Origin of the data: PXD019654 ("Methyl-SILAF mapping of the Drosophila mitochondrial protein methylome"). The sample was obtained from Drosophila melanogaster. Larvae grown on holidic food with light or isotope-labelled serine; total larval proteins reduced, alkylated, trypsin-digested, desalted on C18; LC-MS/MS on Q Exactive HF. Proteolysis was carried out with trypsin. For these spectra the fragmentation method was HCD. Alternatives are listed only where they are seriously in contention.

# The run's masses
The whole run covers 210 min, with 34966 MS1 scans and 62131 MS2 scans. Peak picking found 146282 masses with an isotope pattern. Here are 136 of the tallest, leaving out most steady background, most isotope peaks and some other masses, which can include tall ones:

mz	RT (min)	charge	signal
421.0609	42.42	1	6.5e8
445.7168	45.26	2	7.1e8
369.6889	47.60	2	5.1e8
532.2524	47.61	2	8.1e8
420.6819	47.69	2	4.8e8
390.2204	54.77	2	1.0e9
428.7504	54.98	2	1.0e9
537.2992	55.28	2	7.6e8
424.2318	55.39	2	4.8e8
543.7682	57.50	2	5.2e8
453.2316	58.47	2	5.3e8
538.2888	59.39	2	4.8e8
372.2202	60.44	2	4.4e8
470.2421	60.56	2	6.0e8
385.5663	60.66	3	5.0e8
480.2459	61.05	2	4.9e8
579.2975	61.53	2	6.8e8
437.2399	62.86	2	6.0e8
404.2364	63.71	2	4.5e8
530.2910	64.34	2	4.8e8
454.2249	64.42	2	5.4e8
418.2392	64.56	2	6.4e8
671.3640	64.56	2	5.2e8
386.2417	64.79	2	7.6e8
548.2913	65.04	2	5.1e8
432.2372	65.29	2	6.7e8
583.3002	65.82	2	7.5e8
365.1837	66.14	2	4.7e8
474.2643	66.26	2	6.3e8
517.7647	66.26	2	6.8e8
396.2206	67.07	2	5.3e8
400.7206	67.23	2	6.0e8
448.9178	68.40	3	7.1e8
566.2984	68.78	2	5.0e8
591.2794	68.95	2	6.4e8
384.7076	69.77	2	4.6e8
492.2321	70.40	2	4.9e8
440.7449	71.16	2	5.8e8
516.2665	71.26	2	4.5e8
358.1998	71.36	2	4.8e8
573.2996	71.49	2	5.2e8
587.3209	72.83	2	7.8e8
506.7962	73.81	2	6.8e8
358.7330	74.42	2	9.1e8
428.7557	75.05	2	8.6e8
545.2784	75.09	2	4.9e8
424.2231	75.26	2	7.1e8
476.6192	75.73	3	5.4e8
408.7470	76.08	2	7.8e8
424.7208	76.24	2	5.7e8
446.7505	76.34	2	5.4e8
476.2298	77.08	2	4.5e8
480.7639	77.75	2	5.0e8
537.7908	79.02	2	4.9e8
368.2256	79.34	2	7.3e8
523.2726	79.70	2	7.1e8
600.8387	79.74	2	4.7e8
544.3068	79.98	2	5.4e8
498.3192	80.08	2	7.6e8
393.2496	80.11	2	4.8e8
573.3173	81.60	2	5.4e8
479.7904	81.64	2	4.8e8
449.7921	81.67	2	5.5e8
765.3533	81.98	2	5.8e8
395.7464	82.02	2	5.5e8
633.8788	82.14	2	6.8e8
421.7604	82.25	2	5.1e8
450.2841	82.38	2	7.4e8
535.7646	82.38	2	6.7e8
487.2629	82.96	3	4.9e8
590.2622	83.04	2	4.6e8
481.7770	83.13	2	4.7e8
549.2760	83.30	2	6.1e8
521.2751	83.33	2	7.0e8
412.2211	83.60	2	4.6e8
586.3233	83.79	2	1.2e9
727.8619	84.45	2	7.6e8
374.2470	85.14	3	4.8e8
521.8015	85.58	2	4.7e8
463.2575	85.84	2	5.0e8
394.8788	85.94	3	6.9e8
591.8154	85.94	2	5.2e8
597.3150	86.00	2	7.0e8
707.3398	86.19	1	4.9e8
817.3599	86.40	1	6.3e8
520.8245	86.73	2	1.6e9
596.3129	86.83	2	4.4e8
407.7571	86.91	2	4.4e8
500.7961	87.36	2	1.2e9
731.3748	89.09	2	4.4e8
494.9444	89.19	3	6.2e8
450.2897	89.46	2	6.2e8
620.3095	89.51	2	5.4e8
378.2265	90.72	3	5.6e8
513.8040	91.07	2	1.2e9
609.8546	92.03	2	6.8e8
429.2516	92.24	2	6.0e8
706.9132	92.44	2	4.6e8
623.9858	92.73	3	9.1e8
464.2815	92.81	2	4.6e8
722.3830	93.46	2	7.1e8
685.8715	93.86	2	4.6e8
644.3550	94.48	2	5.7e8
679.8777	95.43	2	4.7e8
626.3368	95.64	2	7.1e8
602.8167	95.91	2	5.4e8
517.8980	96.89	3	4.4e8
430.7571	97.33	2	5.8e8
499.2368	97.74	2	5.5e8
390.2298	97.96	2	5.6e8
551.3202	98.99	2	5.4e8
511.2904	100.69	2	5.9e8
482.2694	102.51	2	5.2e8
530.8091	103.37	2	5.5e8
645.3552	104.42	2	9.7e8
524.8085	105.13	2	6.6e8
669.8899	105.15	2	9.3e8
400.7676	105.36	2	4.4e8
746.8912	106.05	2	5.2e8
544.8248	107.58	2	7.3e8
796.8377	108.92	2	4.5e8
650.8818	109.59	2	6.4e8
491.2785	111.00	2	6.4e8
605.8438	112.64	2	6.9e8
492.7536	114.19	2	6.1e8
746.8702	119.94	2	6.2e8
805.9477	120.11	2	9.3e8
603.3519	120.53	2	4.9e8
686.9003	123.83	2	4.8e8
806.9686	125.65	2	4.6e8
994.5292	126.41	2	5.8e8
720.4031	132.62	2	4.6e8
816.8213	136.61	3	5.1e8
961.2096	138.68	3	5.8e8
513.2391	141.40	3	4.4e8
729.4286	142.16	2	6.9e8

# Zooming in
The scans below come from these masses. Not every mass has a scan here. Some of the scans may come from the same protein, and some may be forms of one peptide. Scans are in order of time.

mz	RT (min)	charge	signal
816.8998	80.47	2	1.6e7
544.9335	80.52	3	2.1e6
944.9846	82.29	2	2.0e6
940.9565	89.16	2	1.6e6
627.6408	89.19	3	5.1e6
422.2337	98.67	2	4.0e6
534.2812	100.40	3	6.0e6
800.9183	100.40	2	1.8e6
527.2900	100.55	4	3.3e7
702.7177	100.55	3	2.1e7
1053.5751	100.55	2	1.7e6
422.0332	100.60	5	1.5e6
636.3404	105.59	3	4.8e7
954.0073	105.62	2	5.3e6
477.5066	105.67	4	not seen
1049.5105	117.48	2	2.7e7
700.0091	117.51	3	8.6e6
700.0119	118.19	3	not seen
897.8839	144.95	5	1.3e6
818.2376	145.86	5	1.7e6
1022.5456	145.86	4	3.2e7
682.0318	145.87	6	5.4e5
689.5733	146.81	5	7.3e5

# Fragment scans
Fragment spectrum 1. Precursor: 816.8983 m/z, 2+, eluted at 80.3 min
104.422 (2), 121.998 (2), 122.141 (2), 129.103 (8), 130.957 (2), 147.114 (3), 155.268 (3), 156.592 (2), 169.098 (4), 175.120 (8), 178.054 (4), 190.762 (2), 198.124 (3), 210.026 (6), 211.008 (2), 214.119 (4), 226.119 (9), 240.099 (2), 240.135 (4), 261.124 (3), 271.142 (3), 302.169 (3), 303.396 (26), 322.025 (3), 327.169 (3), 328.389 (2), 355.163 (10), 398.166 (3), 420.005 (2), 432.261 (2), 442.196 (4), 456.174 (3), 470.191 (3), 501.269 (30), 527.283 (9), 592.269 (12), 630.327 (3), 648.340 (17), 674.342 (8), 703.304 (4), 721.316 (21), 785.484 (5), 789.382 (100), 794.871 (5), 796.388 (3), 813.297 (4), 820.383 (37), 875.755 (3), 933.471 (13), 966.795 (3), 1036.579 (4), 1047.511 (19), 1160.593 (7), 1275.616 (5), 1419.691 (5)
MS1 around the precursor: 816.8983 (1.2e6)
Annotated peaks:
  175.120 y1
  592.269 y6
  721.316 y7
  820.383 y8
  933.471 y9
  1047.511 y10
  1160.593 y11
  1275.616 y12
  1419.691 y14
  214.119 b2
  271.142 b3
  703.304 y7-H2O
  456.174 b5-NH3
  796.388 b8-NH3
Proposed peptides: {"VNGSDLNIVESGSGER": "very high"}
From: SD22712p (CG5377, Q8MRU8)

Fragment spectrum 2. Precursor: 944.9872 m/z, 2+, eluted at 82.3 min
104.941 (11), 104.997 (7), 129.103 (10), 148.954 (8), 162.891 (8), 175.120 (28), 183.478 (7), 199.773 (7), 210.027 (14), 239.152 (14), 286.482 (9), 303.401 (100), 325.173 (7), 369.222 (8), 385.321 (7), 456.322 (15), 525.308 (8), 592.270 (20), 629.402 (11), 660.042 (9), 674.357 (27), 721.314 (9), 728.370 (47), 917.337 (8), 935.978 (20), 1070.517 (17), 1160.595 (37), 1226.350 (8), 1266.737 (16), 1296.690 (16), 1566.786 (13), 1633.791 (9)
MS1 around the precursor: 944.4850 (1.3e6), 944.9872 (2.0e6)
Annotated peaks:
  175.120 y1
  592.270 y6
  721.314 y7
  1160.595 y11
  728.370 b7
  1296.690 b12
  239.152 b2-NH3
  1566.786 b16-H2O
  935.978 precursor-NH3(2+)
Proposed peptides: {"VRVNGSDLNIVESGSGER at M+1": "low"}
From: SD22712p (CG5377, Q8MRU8), if the peptide is right

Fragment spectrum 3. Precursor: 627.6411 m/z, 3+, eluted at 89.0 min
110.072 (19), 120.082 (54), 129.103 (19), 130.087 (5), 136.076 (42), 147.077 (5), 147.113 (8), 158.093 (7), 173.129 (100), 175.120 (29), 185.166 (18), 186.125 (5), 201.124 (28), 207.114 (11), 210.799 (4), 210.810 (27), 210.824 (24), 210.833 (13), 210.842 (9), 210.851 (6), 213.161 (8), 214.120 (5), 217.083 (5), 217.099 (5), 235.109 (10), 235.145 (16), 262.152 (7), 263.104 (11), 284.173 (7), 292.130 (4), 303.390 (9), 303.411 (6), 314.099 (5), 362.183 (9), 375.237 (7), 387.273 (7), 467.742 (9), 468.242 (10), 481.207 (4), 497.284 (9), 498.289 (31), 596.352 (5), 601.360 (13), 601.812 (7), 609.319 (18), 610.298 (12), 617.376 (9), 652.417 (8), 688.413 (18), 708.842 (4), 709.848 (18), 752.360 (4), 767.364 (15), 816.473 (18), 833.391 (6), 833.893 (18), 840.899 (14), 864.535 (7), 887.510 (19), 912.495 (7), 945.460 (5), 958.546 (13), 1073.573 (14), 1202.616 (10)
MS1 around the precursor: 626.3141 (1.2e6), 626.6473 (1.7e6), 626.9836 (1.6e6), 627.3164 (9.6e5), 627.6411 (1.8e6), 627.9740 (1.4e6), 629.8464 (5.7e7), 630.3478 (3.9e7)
Annotated peaks:
  175.120 y1
  262.152 y2
  375.237 y3
  617.376 y5
  688.413 y6
  816.473 y7
  887.510 y8
  958.546 y9
  1073.573 y10
  1202.616 y11
  601.812 y11(2+)
  709.848 y13(2+)
  767.364 y14(2+)
  840.899 y15(2+)
  201.124 b2
  158.093 y1-NH3
  173.129 a2
  217.083 internal-SE
  235.109 internal-FD-CO
  263.104 internal-FD
  120.082 imm(F)
Proposed peptides: {"SLFDSEEDAAQANKLSR": "very high"}
From: MIP20553p (D5A7S0)

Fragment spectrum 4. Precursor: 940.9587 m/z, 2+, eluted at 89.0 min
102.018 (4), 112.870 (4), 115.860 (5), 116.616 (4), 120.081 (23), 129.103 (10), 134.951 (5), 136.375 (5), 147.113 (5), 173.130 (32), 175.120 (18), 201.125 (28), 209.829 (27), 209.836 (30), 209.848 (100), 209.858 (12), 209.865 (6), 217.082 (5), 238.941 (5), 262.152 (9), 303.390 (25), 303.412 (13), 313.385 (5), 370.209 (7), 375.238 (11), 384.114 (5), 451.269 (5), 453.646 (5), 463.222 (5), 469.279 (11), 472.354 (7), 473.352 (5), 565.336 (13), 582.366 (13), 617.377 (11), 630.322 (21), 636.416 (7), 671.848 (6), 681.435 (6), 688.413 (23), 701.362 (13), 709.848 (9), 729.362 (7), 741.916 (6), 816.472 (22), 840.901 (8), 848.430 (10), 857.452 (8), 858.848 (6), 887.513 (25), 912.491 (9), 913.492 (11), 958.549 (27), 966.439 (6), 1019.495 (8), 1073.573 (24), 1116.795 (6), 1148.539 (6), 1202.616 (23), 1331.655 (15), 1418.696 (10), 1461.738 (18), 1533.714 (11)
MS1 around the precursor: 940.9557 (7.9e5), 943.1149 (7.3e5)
The same neutral mass as scan 3, at another charge and at about the same time. Shared peaks include that scan's y6, y7, y8, y9, y10, y11, y13(2+) and y15(2+).
Annotated peaks:
  175.120 y1
  262.152 y2
  375.238 y3
  617.377 y5
  688.413 y6
  816.472 y7
  887.513 y8
  958.549 y9
  1073.573 y10
  1202.616 y11
  1331.655 y12
  1418.696 y13
  709.848 y13(2+)
  1533.714 y14
  840.901 y15(2+)
  201.125 b2
  463.222 b4
  173.130 a2
  217.082 internal-SE
  120.081 imm(F)
Proposed peptides: {"SLFDSEEDAAQANKLSR": "very high"}
From: MIP20553p (D5A7S0)

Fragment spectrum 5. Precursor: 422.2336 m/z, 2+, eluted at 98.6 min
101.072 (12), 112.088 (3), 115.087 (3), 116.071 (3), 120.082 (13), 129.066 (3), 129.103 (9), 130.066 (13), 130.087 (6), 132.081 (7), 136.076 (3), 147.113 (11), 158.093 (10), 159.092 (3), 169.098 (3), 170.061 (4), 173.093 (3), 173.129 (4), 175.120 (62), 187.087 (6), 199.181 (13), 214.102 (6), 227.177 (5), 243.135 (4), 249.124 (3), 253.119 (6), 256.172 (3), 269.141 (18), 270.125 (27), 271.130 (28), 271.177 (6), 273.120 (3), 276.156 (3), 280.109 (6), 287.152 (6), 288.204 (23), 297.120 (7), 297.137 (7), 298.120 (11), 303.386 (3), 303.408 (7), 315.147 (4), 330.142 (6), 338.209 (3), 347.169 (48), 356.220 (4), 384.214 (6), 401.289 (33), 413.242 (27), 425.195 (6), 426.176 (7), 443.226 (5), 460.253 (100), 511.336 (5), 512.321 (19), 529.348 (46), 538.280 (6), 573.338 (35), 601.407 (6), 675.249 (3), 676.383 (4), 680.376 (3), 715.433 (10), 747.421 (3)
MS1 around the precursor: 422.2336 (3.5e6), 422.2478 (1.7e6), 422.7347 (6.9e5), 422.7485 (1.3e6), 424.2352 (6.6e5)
Annotated peaks: no assignments
Proposed peptides: unassigned

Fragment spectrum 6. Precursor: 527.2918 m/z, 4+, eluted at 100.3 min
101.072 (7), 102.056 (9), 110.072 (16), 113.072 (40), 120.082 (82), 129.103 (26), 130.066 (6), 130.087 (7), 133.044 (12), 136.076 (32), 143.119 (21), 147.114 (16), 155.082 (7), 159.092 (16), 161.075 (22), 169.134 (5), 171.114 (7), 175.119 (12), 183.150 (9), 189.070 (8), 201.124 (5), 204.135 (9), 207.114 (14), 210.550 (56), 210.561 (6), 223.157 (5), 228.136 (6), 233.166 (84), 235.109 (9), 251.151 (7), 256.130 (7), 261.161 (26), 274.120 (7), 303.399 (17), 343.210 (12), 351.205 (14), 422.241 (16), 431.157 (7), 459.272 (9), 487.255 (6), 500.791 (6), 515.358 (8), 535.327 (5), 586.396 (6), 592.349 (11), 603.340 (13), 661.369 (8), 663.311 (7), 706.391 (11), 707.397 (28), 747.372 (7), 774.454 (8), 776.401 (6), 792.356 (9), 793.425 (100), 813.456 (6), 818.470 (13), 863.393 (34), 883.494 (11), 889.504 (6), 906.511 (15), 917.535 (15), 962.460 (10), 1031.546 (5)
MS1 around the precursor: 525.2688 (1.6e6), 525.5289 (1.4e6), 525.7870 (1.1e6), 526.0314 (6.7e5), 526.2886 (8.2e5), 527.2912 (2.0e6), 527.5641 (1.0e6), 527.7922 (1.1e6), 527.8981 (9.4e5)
Annotated peaks:
  175.119 y1
  343.210 y3
  707.397 y7
  917.535 y9
  459.272 y9(2+)
  661.369 b6
  774.454 b7
  1031.546 b9
  500.791 y10-H2O(2+)
  110.072 imm(H)
  120.082 imm(F)
  133.044 imm(C(cam))
Proposed peptides: {"AKLNSFIC[+57.0215]PGTPIGGLHPAR": "high"}
From: NADH dehydrogenase [ubiquinone] 1 alpha subcomplex subunit 9, mitochondrial (ND-39, Q9VPE2)
Probably co-isolated: GMEDWVAESEHYK [z=3] - y1 147.114, b2 189.070, y5 663.311, y6 792.356, y7 863.393, y8 962.460

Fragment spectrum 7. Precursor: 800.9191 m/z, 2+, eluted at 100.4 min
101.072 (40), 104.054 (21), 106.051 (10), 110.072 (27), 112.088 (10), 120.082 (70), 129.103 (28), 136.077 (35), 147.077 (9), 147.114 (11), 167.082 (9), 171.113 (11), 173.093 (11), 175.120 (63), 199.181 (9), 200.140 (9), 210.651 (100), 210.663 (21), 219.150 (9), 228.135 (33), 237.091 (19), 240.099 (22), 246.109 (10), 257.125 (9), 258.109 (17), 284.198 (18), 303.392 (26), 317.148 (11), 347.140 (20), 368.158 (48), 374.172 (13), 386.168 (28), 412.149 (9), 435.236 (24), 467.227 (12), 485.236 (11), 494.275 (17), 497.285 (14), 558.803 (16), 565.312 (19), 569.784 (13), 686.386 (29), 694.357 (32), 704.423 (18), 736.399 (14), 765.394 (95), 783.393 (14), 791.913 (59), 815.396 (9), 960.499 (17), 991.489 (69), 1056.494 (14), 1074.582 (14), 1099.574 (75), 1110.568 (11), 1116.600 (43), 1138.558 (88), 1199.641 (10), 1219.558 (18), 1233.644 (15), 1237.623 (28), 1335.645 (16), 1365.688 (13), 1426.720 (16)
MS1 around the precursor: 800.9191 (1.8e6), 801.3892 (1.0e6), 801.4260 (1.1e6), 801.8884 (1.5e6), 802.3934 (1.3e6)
Annotated peaks:
  175.120 y1
  435.236 y3
  704.423 y5
  1116.600 y8
  558.803 y8(2+)
  736.399 y11(2+)
  258.109 b2
  386.168 b3
  485.236 b4
  1426.720 b11
  1099.574 y8-NH3
  240.099 b2-H2O
  368.158 b3-H2O
  467.227 b4-H2O
  791.913 precursor-H2O(2+)
  101.072 imm(Q)
  112.088 imm(R-NH3)
  136.077 imm(Y)
Proposed peptides: {"EQQVPWELRPYR": "very high"}
From: NADH dehydrogenase [ubiquinone] 1 alpha subcomplex subunit 9, mitochondrial (ND-39, Q9VPE2)

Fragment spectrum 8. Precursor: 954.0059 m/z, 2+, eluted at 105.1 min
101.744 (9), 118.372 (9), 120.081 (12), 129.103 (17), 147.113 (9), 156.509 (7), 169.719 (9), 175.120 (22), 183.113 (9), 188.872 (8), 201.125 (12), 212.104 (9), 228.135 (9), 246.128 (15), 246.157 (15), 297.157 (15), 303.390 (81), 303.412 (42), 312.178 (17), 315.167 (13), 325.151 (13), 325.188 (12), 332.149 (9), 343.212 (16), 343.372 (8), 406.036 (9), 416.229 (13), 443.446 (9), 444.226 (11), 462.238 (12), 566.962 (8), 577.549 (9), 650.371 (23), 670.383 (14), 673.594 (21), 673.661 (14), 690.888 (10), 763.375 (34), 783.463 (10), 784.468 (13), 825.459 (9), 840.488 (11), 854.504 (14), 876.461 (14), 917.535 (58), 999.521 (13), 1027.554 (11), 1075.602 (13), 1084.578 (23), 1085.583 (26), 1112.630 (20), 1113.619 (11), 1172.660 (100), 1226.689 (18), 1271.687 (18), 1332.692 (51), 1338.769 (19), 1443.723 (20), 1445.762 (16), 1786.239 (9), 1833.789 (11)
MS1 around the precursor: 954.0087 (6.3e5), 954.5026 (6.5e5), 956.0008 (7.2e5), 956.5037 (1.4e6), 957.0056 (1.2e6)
Relative to scan 6, the neutral mass is about 199.14 Da lighter. The peaks in common include scan 6's y1, y3 and y9. Shifted by that mass: scan 6's b6 to 462.238 (b4 here).
Annotated peaks:
  175.120 y1
  246.157 y2
  343.212 y3
  650.371 y6
  917.535 y9
  1075.602 y11
  1172.660 y12
  1332.692 y13
  1445.762 y14
  228.135 b2
  315.167 b3
  462.238 b4
  297.157 b3-H2O
  444.226 b4-H2O
  325.188 internal-PIGG
  120.081 imm(F)
Proposed peptides: {"LNSFIC[+57.0215]PGTPIGGLHPAR": "very high"}
From: NADH dehydrogenase [ubiquinone] 1 alpha subcomplex subunit 9, mitochondrial (ND-39, Q9VPE2)

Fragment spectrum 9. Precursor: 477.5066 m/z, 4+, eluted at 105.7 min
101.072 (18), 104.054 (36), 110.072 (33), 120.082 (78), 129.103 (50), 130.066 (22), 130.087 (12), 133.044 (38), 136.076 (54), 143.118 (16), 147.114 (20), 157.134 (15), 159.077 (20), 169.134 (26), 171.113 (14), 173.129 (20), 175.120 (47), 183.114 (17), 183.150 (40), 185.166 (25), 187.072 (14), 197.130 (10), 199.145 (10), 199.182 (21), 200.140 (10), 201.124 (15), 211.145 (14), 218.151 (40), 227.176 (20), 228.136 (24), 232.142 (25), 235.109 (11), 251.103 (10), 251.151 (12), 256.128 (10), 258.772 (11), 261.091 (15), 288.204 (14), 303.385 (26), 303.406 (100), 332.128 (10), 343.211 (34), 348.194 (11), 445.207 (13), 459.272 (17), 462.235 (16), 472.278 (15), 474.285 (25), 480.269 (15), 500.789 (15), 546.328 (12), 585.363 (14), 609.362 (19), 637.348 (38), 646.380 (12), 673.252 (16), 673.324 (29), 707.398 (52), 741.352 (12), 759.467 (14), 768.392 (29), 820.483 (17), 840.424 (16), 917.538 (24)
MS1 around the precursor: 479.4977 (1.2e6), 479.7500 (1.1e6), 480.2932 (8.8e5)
Same neutral mass as scan 8, at another charge. Recurring here: that scan's b2, b4, y1, y3 and y9.
Annotated peaks:
  175.120 y1
  343.211 y3
  480.269 y4
  707.398 y7
  820.483 y8
  917.538 y9
  459.272 y9(2+)
  228.136 b2
  462.235 b4
  500.789 y10-H2O(2+)
  445.207 b4-NH3
  200.140 a2
  256.128 internal-PGT
  348.194 internal-SFI
  110.072 imm(H)
  120.082 imm(F)
  133.044 imm(C(cam))
Proposed peptides: {"LNSFIC[+57.0215]PGTPIGGLHPAR": "high"}
From: NADH dehydrogenase [ubiquinone] 1 alpha subcomplex subunit 9, mitochondrial (ND-39, Q9VPE2)

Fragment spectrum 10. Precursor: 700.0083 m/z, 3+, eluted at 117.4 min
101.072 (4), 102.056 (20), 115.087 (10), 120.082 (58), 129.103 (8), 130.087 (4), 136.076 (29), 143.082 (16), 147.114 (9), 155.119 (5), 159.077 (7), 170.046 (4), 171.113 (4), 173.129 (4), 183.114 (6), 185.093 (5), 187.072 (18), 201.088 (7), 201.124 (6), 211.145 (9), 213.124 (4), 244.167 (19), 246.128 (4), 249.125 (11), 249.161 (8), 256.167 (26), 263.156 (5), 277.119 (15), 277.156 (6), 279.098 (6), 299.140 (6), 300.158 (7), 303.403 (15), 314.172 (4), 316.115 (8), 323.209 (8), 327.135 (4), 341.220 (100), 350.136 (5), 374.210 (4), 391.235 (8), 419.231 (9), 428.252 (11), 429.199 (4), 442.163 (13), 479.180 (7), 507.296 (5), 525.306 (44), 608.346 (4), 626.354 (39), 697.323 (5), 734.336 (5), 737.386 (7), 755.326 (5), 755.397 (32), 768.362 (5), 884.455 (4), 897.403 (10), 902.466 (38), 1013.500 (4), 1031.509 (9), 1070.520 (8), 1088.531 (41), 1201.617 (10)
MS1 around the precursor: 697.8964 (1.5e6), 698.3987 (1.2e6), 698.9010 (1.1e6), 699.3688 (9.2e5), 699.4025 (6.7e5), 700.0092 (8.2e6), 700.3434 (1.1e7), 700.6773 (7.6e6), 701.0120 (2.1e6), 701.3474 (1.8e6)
Annotated peaks:
  147.114 y1
  244.167 y2
  341.220 y3
  171.113 y3(2+)
  428.252 y4
  525.306 y5
  263.156 y5(2+)
  626.354 y6
  755.397 y7
  902.466 y8
  1031.509 y9
  1088.531 y10
  1201.617 y11
  143.082 b2
  256.167 b3
  419.231 b4
  697.323 b6
  768.362 b7
  897.403 b8
  129.103 y1-H2O
  130.087 y1-NH3
  323.209 y3-H2O
  507.296 y5-H2O
  608.346 y6-H2O
  737.386 y7-H2O
  884.455 y8-H2O
  1013.500 y9-H2O
  1070.520 y10-H2O
  115.087 a2
  391.235 a4
  159.077 internal-DA-CO
  185.093 internal-PS
  187.072 internal-DA
  201.088 internal-AE
  249.125 internal-EF-CO
  249.161 internal-LY-CO
  277.119 internal-EF
  277.156 internal-LY
  279.098 internal-YD
  299.140 internal-YY-CO
  300.158 internal-ELG
  314.172 internal-AEL
  316.115 internal-DAE
  327.135 internal-YY
  350.136 internal-YDA
  429.199 internal-DAEL
  442.163 internal-YYD
  479.180 internal-YDAE
  102.056 imm(E)
  120.082 imm(F)
  136.076 imm(Y)
Proposed peptides: {"AALYYDAELGEFETPSPPK": "very high"}
From: NADH dehydrogenase [ubiquinone] 1 alpha subcomplex subunit 9, mitochondrial (ND-39, Q9VPE2)

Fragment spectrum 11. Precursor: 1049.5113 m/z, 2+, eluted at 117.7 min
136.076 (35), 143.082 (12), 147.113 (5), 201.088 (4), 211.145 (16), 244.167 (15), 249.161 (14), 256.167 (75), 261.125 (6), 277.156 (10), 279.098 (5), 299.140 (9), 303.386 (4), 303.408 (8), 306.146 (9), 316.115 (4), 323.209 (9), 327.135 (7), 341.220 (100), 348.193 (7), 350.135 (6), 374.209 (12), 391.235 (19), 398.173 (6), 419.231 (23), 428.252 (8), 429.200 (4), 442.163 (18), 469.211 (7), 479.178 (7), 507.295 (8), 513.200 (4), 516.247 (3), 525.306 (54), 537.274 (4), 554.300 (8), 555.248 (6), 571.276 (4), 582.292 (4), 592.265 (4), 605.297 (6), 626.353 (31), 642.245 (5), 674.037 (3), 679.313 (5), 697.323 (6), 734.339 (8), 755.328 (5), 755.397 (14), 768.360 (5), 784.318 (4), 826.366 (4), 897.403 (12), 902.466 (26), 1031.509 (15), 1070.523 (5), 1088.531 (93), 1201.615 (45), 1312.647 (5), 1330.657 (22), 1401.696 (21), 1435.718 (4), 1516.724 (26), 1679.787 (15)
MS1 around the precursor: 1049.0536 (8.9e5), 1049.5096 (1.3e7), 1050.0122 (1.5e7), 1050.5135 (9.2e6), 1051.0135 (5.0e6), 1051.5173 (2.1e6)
The same neutral mass as scan 10, at another charge and at about the same time. Recurring here: that scan's y4, y5, y6, y7, y8, y9, y10 and y11.
Annotated peaks:
  147.113 y1
  244.167 y2
  341.220 y3
  428.252 y4
  525.306 y5
  626.353 y6
  755.397 y7
  902.466 y8
  1031.509 y9
  1088.531 y10
  1201.615 y11
  1330.657 y12
  1401.696 y13
  1516.724 y14
  1679.787 y15
  143.082 b2
  256.167 b3
  419.231 b4
  582.292 b5
  697.323 b6
  768.360 b7
  897.403 b8
  323.209 y3-H2O
  507.295 y5-H2O
  1070.523 y10-H2O
  1312.647 y12-H2O
  679.313 b6-H2O
  391.235 a4
  554.300 a5
  201.088 internal-AE
  249.161 internal-LY-CO
  277.156 internal-LY
  279.098 internal-YD
  299.140 internal-YY-CO
  316.115 internal-DAE
  327.135 internal-YY
  348.193 internal-ALY
  350.135 internal-YDA
  429.200 internal-DAEL
  442.163 internal-YYD
  479.178 internal-YDAE
  513.200 internal-YYDA
  555.248 internal-LYYD
  136.076 imm(Y)
Proposed peptides: {"AALYYDAELGEFETPSPPK": "very high"}
From: NADH dehydrogenase [ubiquinone] 1 alpha subcomplex subunit 9, mitochondrial (ND-39, Q9VPE2)

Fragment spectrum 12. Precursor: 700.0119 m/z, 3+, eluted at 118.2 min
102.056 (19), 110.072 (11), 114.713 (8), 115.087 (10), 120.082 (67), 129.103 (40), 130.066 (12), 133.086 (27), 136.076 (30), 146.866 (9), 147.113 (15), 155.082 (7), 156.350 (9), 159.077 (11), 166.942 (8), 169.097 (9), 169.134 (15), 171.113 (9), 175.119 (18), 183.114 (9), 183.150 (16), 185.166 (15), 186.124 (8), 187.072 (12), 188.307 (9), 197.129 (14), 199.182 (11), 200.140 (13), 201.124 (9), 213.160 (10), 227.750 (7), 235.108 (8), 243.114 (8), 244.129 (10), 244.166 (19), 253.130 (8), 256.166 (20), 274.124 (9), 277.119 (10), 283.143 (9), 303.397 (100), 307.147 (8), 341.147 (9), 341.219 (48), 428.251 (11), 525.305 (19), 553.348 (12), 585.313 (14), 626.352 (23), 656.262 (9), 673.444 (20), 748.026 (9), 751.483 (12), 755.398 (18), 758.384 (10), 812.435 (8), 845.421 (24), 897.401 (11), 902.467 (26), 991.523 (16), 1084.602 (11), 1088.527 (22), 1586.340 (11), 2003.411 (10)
The same neutral mass as scan 11, in a different charge state. Recurring here: that scan's y2, y3, y4, y5, y6, y7, y8 and y10.
Annotated peaks:
  147.113 y1
  244.166 y2
  341.219 y3
  171.113 y3(2+)
  428.251 y4
  525.305 y5
  626.352 y6
  755.398 y7
  902.467 y8
  1088.527 y10
  256.166 b3
  897.401 b8
  129.103 y1-H2O
  115.087 a2
  102.056 imm(E)
  120.082 imm(F)
  136.076 imm(Y)
Proposed peptides: {"AALYYDAELGEFETPSPPK": "very high"}
From: NADH dehydrogenase [ubiquinone] 1 alpha subcomplex subunit 9, mitochondrial (ND-39, Q9VPE2)

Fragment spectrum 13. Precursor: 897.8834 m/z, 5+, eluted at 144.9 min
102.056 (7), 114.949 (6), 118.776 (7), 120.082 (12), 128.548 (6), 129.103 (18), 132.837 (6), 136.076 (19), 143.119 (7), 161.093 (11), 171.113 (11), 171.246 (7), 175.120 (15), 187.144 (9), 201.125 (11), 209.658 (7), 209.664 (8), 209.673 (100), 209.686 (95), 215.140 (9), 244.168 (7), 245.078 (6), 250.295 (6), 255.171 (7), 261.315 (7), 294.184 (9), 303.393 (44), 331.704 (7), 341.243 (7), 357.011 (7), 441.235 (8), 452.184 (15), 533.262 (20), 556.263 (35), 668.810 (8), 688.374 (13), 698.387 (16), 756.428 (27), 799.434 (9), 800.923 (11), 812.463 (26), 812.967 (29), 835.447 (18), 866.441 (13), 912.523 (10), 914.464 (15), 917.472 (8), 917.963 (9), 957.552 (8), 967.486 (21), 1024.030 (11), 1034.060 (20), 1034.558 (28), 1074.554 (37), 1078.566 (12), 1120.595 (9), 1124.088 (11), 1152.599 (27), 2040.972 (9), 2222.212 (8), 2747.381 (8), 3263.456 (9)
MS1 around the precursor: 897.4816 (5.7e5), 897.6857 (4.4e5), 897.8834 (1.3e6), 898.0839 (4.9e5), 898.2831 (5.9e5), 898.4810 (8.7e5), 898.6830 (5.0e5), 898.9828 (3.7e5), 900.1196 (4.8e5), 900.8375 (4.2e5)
Annotated peaks:
  175.120 y1
  800.923 y12(2+)
  866.441 y13(2+)
  967.486 y15(2+)
  1024.030 y16(2+)
  1074.554 y17(2+)
  1124.088 y18(2+)
  1152.599 y19(2+)
  698.387 b6
  799.434 b7
  914.464 b8
  756.428 b14(2+)
  1034.060 b19(2+)
  215.140 a2
  441.235 internal-PTLE
  556.263 internal-PTLED
  102.056 imm(E)
  136.076 imm(Y)
  1034.558 b19(2+) 13C
Proposed peptides: {"IEREAVTDKVLTGVPTLEDLGVTLTTMEQQVPWELRPYR at M+2": "high"}
From: NADH dehydrogenase [ubiquinone] 1 alpha subcomplex subunit 9, mitochondrial (ND-39, Q9VPE2)

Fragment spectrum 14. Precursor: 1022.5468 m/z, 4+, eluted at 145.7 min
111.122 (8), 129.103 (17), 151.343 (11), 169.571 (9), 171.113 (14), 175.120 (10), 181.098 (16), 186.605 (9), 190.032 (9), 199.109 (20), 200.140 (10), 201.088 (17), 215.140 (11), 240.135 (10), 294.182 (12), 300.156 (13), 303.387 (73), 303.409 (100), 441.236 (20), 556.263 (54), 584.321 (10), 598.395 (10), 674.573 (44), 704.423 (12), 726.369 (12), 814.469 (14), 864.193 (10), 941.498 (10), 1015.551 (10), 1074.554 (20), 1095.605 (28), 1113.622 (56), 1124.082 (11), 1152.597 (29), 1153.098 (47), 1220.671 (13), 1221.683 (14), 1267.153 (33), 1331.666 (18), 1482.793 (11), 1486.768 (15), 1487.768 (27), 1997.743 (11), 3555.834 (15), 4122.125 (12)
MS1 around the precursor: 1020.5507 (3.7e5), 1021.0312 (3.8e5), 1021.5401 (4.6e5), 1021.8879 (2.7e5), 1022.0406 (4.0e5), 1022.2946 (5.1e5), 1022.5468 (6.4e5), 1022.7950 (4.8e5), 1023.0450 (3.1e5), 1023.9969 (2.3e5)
Annotated peaks:
  175.120 y1
  704.423 y5
  1074.554 y17(2+)
  1124.082 y18(2+)
  1152.597 y19(2+)
  1486.768 y25(2+)
  201.088 b2
  300.156 b3
  1113.622 b11
  726.369 b7-NH3
  1095.605 b11-H2O
  441.236 internal-PTLE
  556.263 internal-PTLED
  1153.098 y19(2+) 13C
Proposed peptides: {"EAVTDKVLTGVPTLEDLGVTLTTMEQQVPWELRPYR at M+2": "low"}
From: NADH dehydrogenase [ubiquinone] 1 alpha subcomplex subunit 9, mitochondrial (ND-39, Q9VPE2), if the peptide is right

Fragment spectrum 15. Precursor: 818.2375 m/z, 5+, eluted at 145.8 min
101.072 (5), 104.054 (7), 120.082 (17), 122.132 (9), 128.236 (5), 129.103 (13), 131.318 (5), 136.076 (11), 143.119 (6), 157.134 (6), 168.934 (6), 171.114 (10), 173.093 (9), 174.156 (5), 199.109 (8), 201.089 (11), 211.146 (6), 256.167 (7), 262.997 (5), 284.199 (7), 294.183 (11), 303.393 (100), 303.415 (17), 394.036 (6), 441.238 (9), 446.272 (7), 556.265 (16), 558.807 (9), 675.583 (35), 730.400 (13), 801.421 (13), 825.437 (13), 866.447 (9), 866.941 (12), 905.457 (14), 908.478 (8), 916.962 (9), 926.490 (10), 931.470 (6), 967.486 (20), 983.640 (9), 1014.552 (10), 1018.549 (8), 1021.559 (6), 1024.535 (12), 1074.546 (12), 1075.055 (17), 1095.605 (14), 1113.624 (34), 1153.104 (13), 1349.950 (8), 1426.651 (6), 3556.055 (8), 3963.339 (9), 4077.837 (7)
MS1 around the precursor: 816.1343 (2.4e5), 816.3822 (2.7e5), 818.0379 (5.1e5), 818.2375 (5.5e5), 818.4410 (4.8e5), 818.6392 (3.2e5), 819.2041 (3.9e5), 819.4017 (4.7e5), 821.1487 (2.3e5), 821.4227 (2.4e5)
Annotated peaks:
  558.807 y8(2+)
  866.447 y13(2+)
  916.962 y14(2+)
  967.486 y15(2+)
  1074.546 y17(2+)
  1024.535 y26(3+)
  201.089 b2
  1014.552 b10
  1113.624 b11
  1095.605 b11-H2O
  173.093 a2
  441.238 internal-PTLE
  556.265 internal-PTLED
  101.072 imm(Q)
  104.054 imm(M)
  136.076 imm(Y)
  1075.055 y17(2+) 13C
Proposed peptides: {"EAVTDKVLTGVPTLEDLGVTLTTMEQQVPWELRPYR at M+2": "low"}
From: NADH dehydrogenase [ubiquinone] 1 alpha subcomplex subunit 9, mitochondrial (ND-39, Q9VPE2), if the peptide is right

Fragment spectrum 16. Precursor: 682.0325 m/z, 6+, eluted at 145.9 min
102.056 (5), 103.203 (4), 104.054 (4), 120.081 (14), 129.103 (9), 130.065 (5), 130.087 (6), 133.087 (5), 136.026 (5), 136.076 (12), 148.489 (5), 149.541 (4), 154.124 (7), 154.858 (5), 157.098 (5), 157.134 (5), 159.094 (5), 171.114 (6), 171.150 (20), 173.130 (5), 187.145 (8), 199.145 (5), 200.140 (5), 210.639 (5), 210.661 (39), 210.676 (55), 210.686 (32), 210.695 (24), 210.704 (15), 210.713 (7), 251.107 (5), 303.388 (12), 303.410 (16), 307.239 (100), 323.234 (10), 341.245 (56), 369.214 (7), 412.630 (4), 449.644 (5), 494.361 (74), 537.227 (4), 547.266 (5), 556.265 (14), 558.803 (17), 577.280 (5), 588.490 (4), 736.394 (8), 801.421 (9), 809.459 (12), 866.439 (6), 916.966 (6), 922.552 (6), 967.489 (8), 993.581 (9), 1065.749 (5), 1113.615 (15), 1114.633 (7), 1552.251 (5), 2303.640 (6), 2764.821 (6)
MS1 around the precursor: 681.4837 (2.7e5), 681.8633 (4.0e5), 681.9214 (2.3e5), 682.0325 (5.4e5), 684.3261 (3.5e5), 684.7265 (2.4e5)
Annotated peaks:
  558.803 y8(2+)
  736.394 y11(2+)
  866.439 y13(2+)
  916.966 y14(2+)
  967.489 y15(2+)
  1113.615 b11
  102.056 a1
  104.054 imm(M)
  136.076 imm(Y)
  159.094 imm(W)
Proposed peptides: {"EAVTDKVLTGVPTLEDLGVTLTTMEQQVPWELRPYR at M+2": "low"}
From: NADH dehydrogenase [ubiquinone] 1 alpha subcomplex subunit 9, mitochondrial (ND-39, Q9VPE2), if the peptide is right

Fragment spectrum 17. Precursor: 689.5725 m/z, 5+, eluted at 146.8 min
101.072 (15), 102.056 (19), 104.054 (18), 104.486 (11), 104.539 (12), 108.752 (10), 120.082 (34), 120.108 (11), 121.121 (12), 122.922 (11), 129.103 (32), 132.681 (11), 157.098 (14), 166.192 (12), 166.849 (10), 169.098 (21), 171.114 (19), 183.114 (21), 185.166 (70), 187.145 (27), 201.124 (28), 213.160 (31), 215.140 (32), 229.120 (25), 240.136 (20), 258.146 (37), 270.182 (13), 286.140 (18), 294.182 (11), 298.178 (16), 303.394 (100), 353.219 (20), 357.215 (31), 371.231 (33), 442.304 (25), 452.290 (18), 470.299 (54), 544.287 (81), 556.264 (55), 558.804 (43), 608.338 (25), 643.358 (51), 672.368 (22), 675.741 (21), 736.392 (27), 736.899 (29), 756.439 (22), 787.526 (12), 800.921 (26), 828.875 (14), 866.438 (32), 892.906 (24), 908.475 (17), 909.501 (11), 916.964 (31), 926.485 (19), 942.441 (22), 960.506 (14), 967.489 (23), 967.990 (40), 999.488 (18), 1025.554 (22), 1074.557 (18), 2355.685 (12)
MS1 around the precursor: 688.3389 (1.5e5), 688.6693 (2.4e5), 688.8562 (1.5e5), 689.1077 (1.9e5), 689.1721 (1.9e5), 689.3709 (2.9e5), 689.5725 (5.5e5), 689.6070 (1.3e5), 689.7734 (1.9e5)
Annotated peaks:
  558.804 y8(2+)
  608.338 y9(2+)
  672.368 y10(2+)
  736.392 y11(2+)
  800.921 y12(2+)
  866.438 y13(2+)
  916.964 y14(2+)
  967.489 y15(2+)
  1074.557 y17(2+)
  213.160 b2
  371.231 b4
  470.299 b5
  1025.554 b10
  353.219 b4-H2O
  452.290 b5-H2O
  185.166 a2
  442.304 a5
  240.136 internal-TGV-H2O
  258.146 internal-TGV
  270.182 internal-LGV
  286.140 internal-DLG
  298.178 internal-VPT
  556.264 internal-PTLED
  101.072 imm(Q)
  102.056 imm(E)
  104.054 imm(M)
  736.899 y11(2+) 13C
  967.990 y15(2+) 13C
Proposed peptides: {"VLTGVPTLEDLGVTLTTMEQQVPWELRPYR at M+2": "high"}
From: NADH dehydrogenase [ubiquinone] 1 alpha subcomplex subunit 9, mitochondrial (ND-39, Q9VPE2)

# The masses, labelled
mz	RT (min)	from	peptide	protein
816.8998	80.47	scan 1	VNGSDLNIVESGSGER	SD22712p (Q8MRU8)
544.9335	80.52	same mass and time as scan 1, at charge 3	VNGSDLNIVESGSGER	SD22712p (Q8MRU8)
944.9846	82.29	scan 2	VRVNGSDLNIVESGSGER at M+1 (uncertain)	SD22712p (Q8MRU8), if the peptide is right
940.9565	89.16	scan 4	SLFDSEEDAAQANKLSR	MIP20553p (D5A7S0)
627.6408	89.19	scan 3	SLFDSEEDAAQANKLSR	MIP20553p (D5A7S0)
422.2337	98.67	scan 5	unlabelled	-
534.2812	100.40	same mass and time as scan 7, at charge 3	EQQVPWELRPYR	ND-39
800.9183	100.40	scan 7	EQQVPWELRPYR	ND-39
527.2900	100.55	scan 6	AKLNSFIC[+57.0215]PGTPIGGLHPAR	ND-39
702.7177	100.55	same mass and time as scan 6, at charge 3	AKLNSFIC[+57.0215]PGTPIGGLHPAR	ND-39
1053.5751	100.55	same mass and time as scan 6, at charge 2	AKLNSFIC[+57.0215]PGTPIGGLHPAR	ND-39
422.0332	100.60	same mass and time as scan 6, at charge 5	AKLNSFIC[+57.0215]PGTPIGGLHPAR	ND-39
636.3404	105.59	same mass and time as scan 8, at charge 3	LNSFIC[+57.0215]PGTPIGGLHPAR	ND-39
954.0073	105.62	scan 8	LNSFIC[+57.0215]PGTPIGGLHPAR	ND-39
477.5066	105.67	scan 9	LNSFIC[+57.0215]PGTPIGGLHPAR	ND-39
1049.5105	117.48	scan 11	AALYYDAELGEFETPSPPK	ND-39
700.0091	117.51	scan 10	AALYYDAELGEFETPSPPK	ND-39
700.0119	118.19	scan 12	AALYYDAELGEFETPSPPK	ND-39
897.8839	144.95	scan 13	IEREAVTDKVLTGVPTLEDLGVTLTTMEQQVPWELRPYR at M+2	ND-39
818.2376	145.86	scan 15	EAVTDKVLTGVPTLEDLGVTLTTMEQQVPWELRPYR at M+2 (uncertain)	ND-39, if the peptide is right
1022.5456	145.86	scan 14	EAVTDKVLTGVPTLEDLGVTLTTMEQQVPWELRPYR at M+2 (uncertain)	ND-39, if the peptide is right
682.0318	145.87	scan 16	EAVTDKVLTGVPTLEDLGVTLTTMEQQVPWELRPYR at M+2 (uncertain)	ND-39, if the peptide is right
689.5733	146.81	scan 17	VLTGVPTLEDLGVTLTTMEQQVPWELRPYR at M+2	ND-39

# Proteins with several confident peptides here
- Scans 6, 7, 8, 9, 10, 11, 12, 13 and 17: 6 peptides of NADH dehydrogenase [ubiquinone] 1 alpha subcomplex subunit 9, mitochondrial (ND-39, Q9VPE2). These scans cover residues 327-404 of its 416 residues. Scans 14, 15 and 16 may belong here too.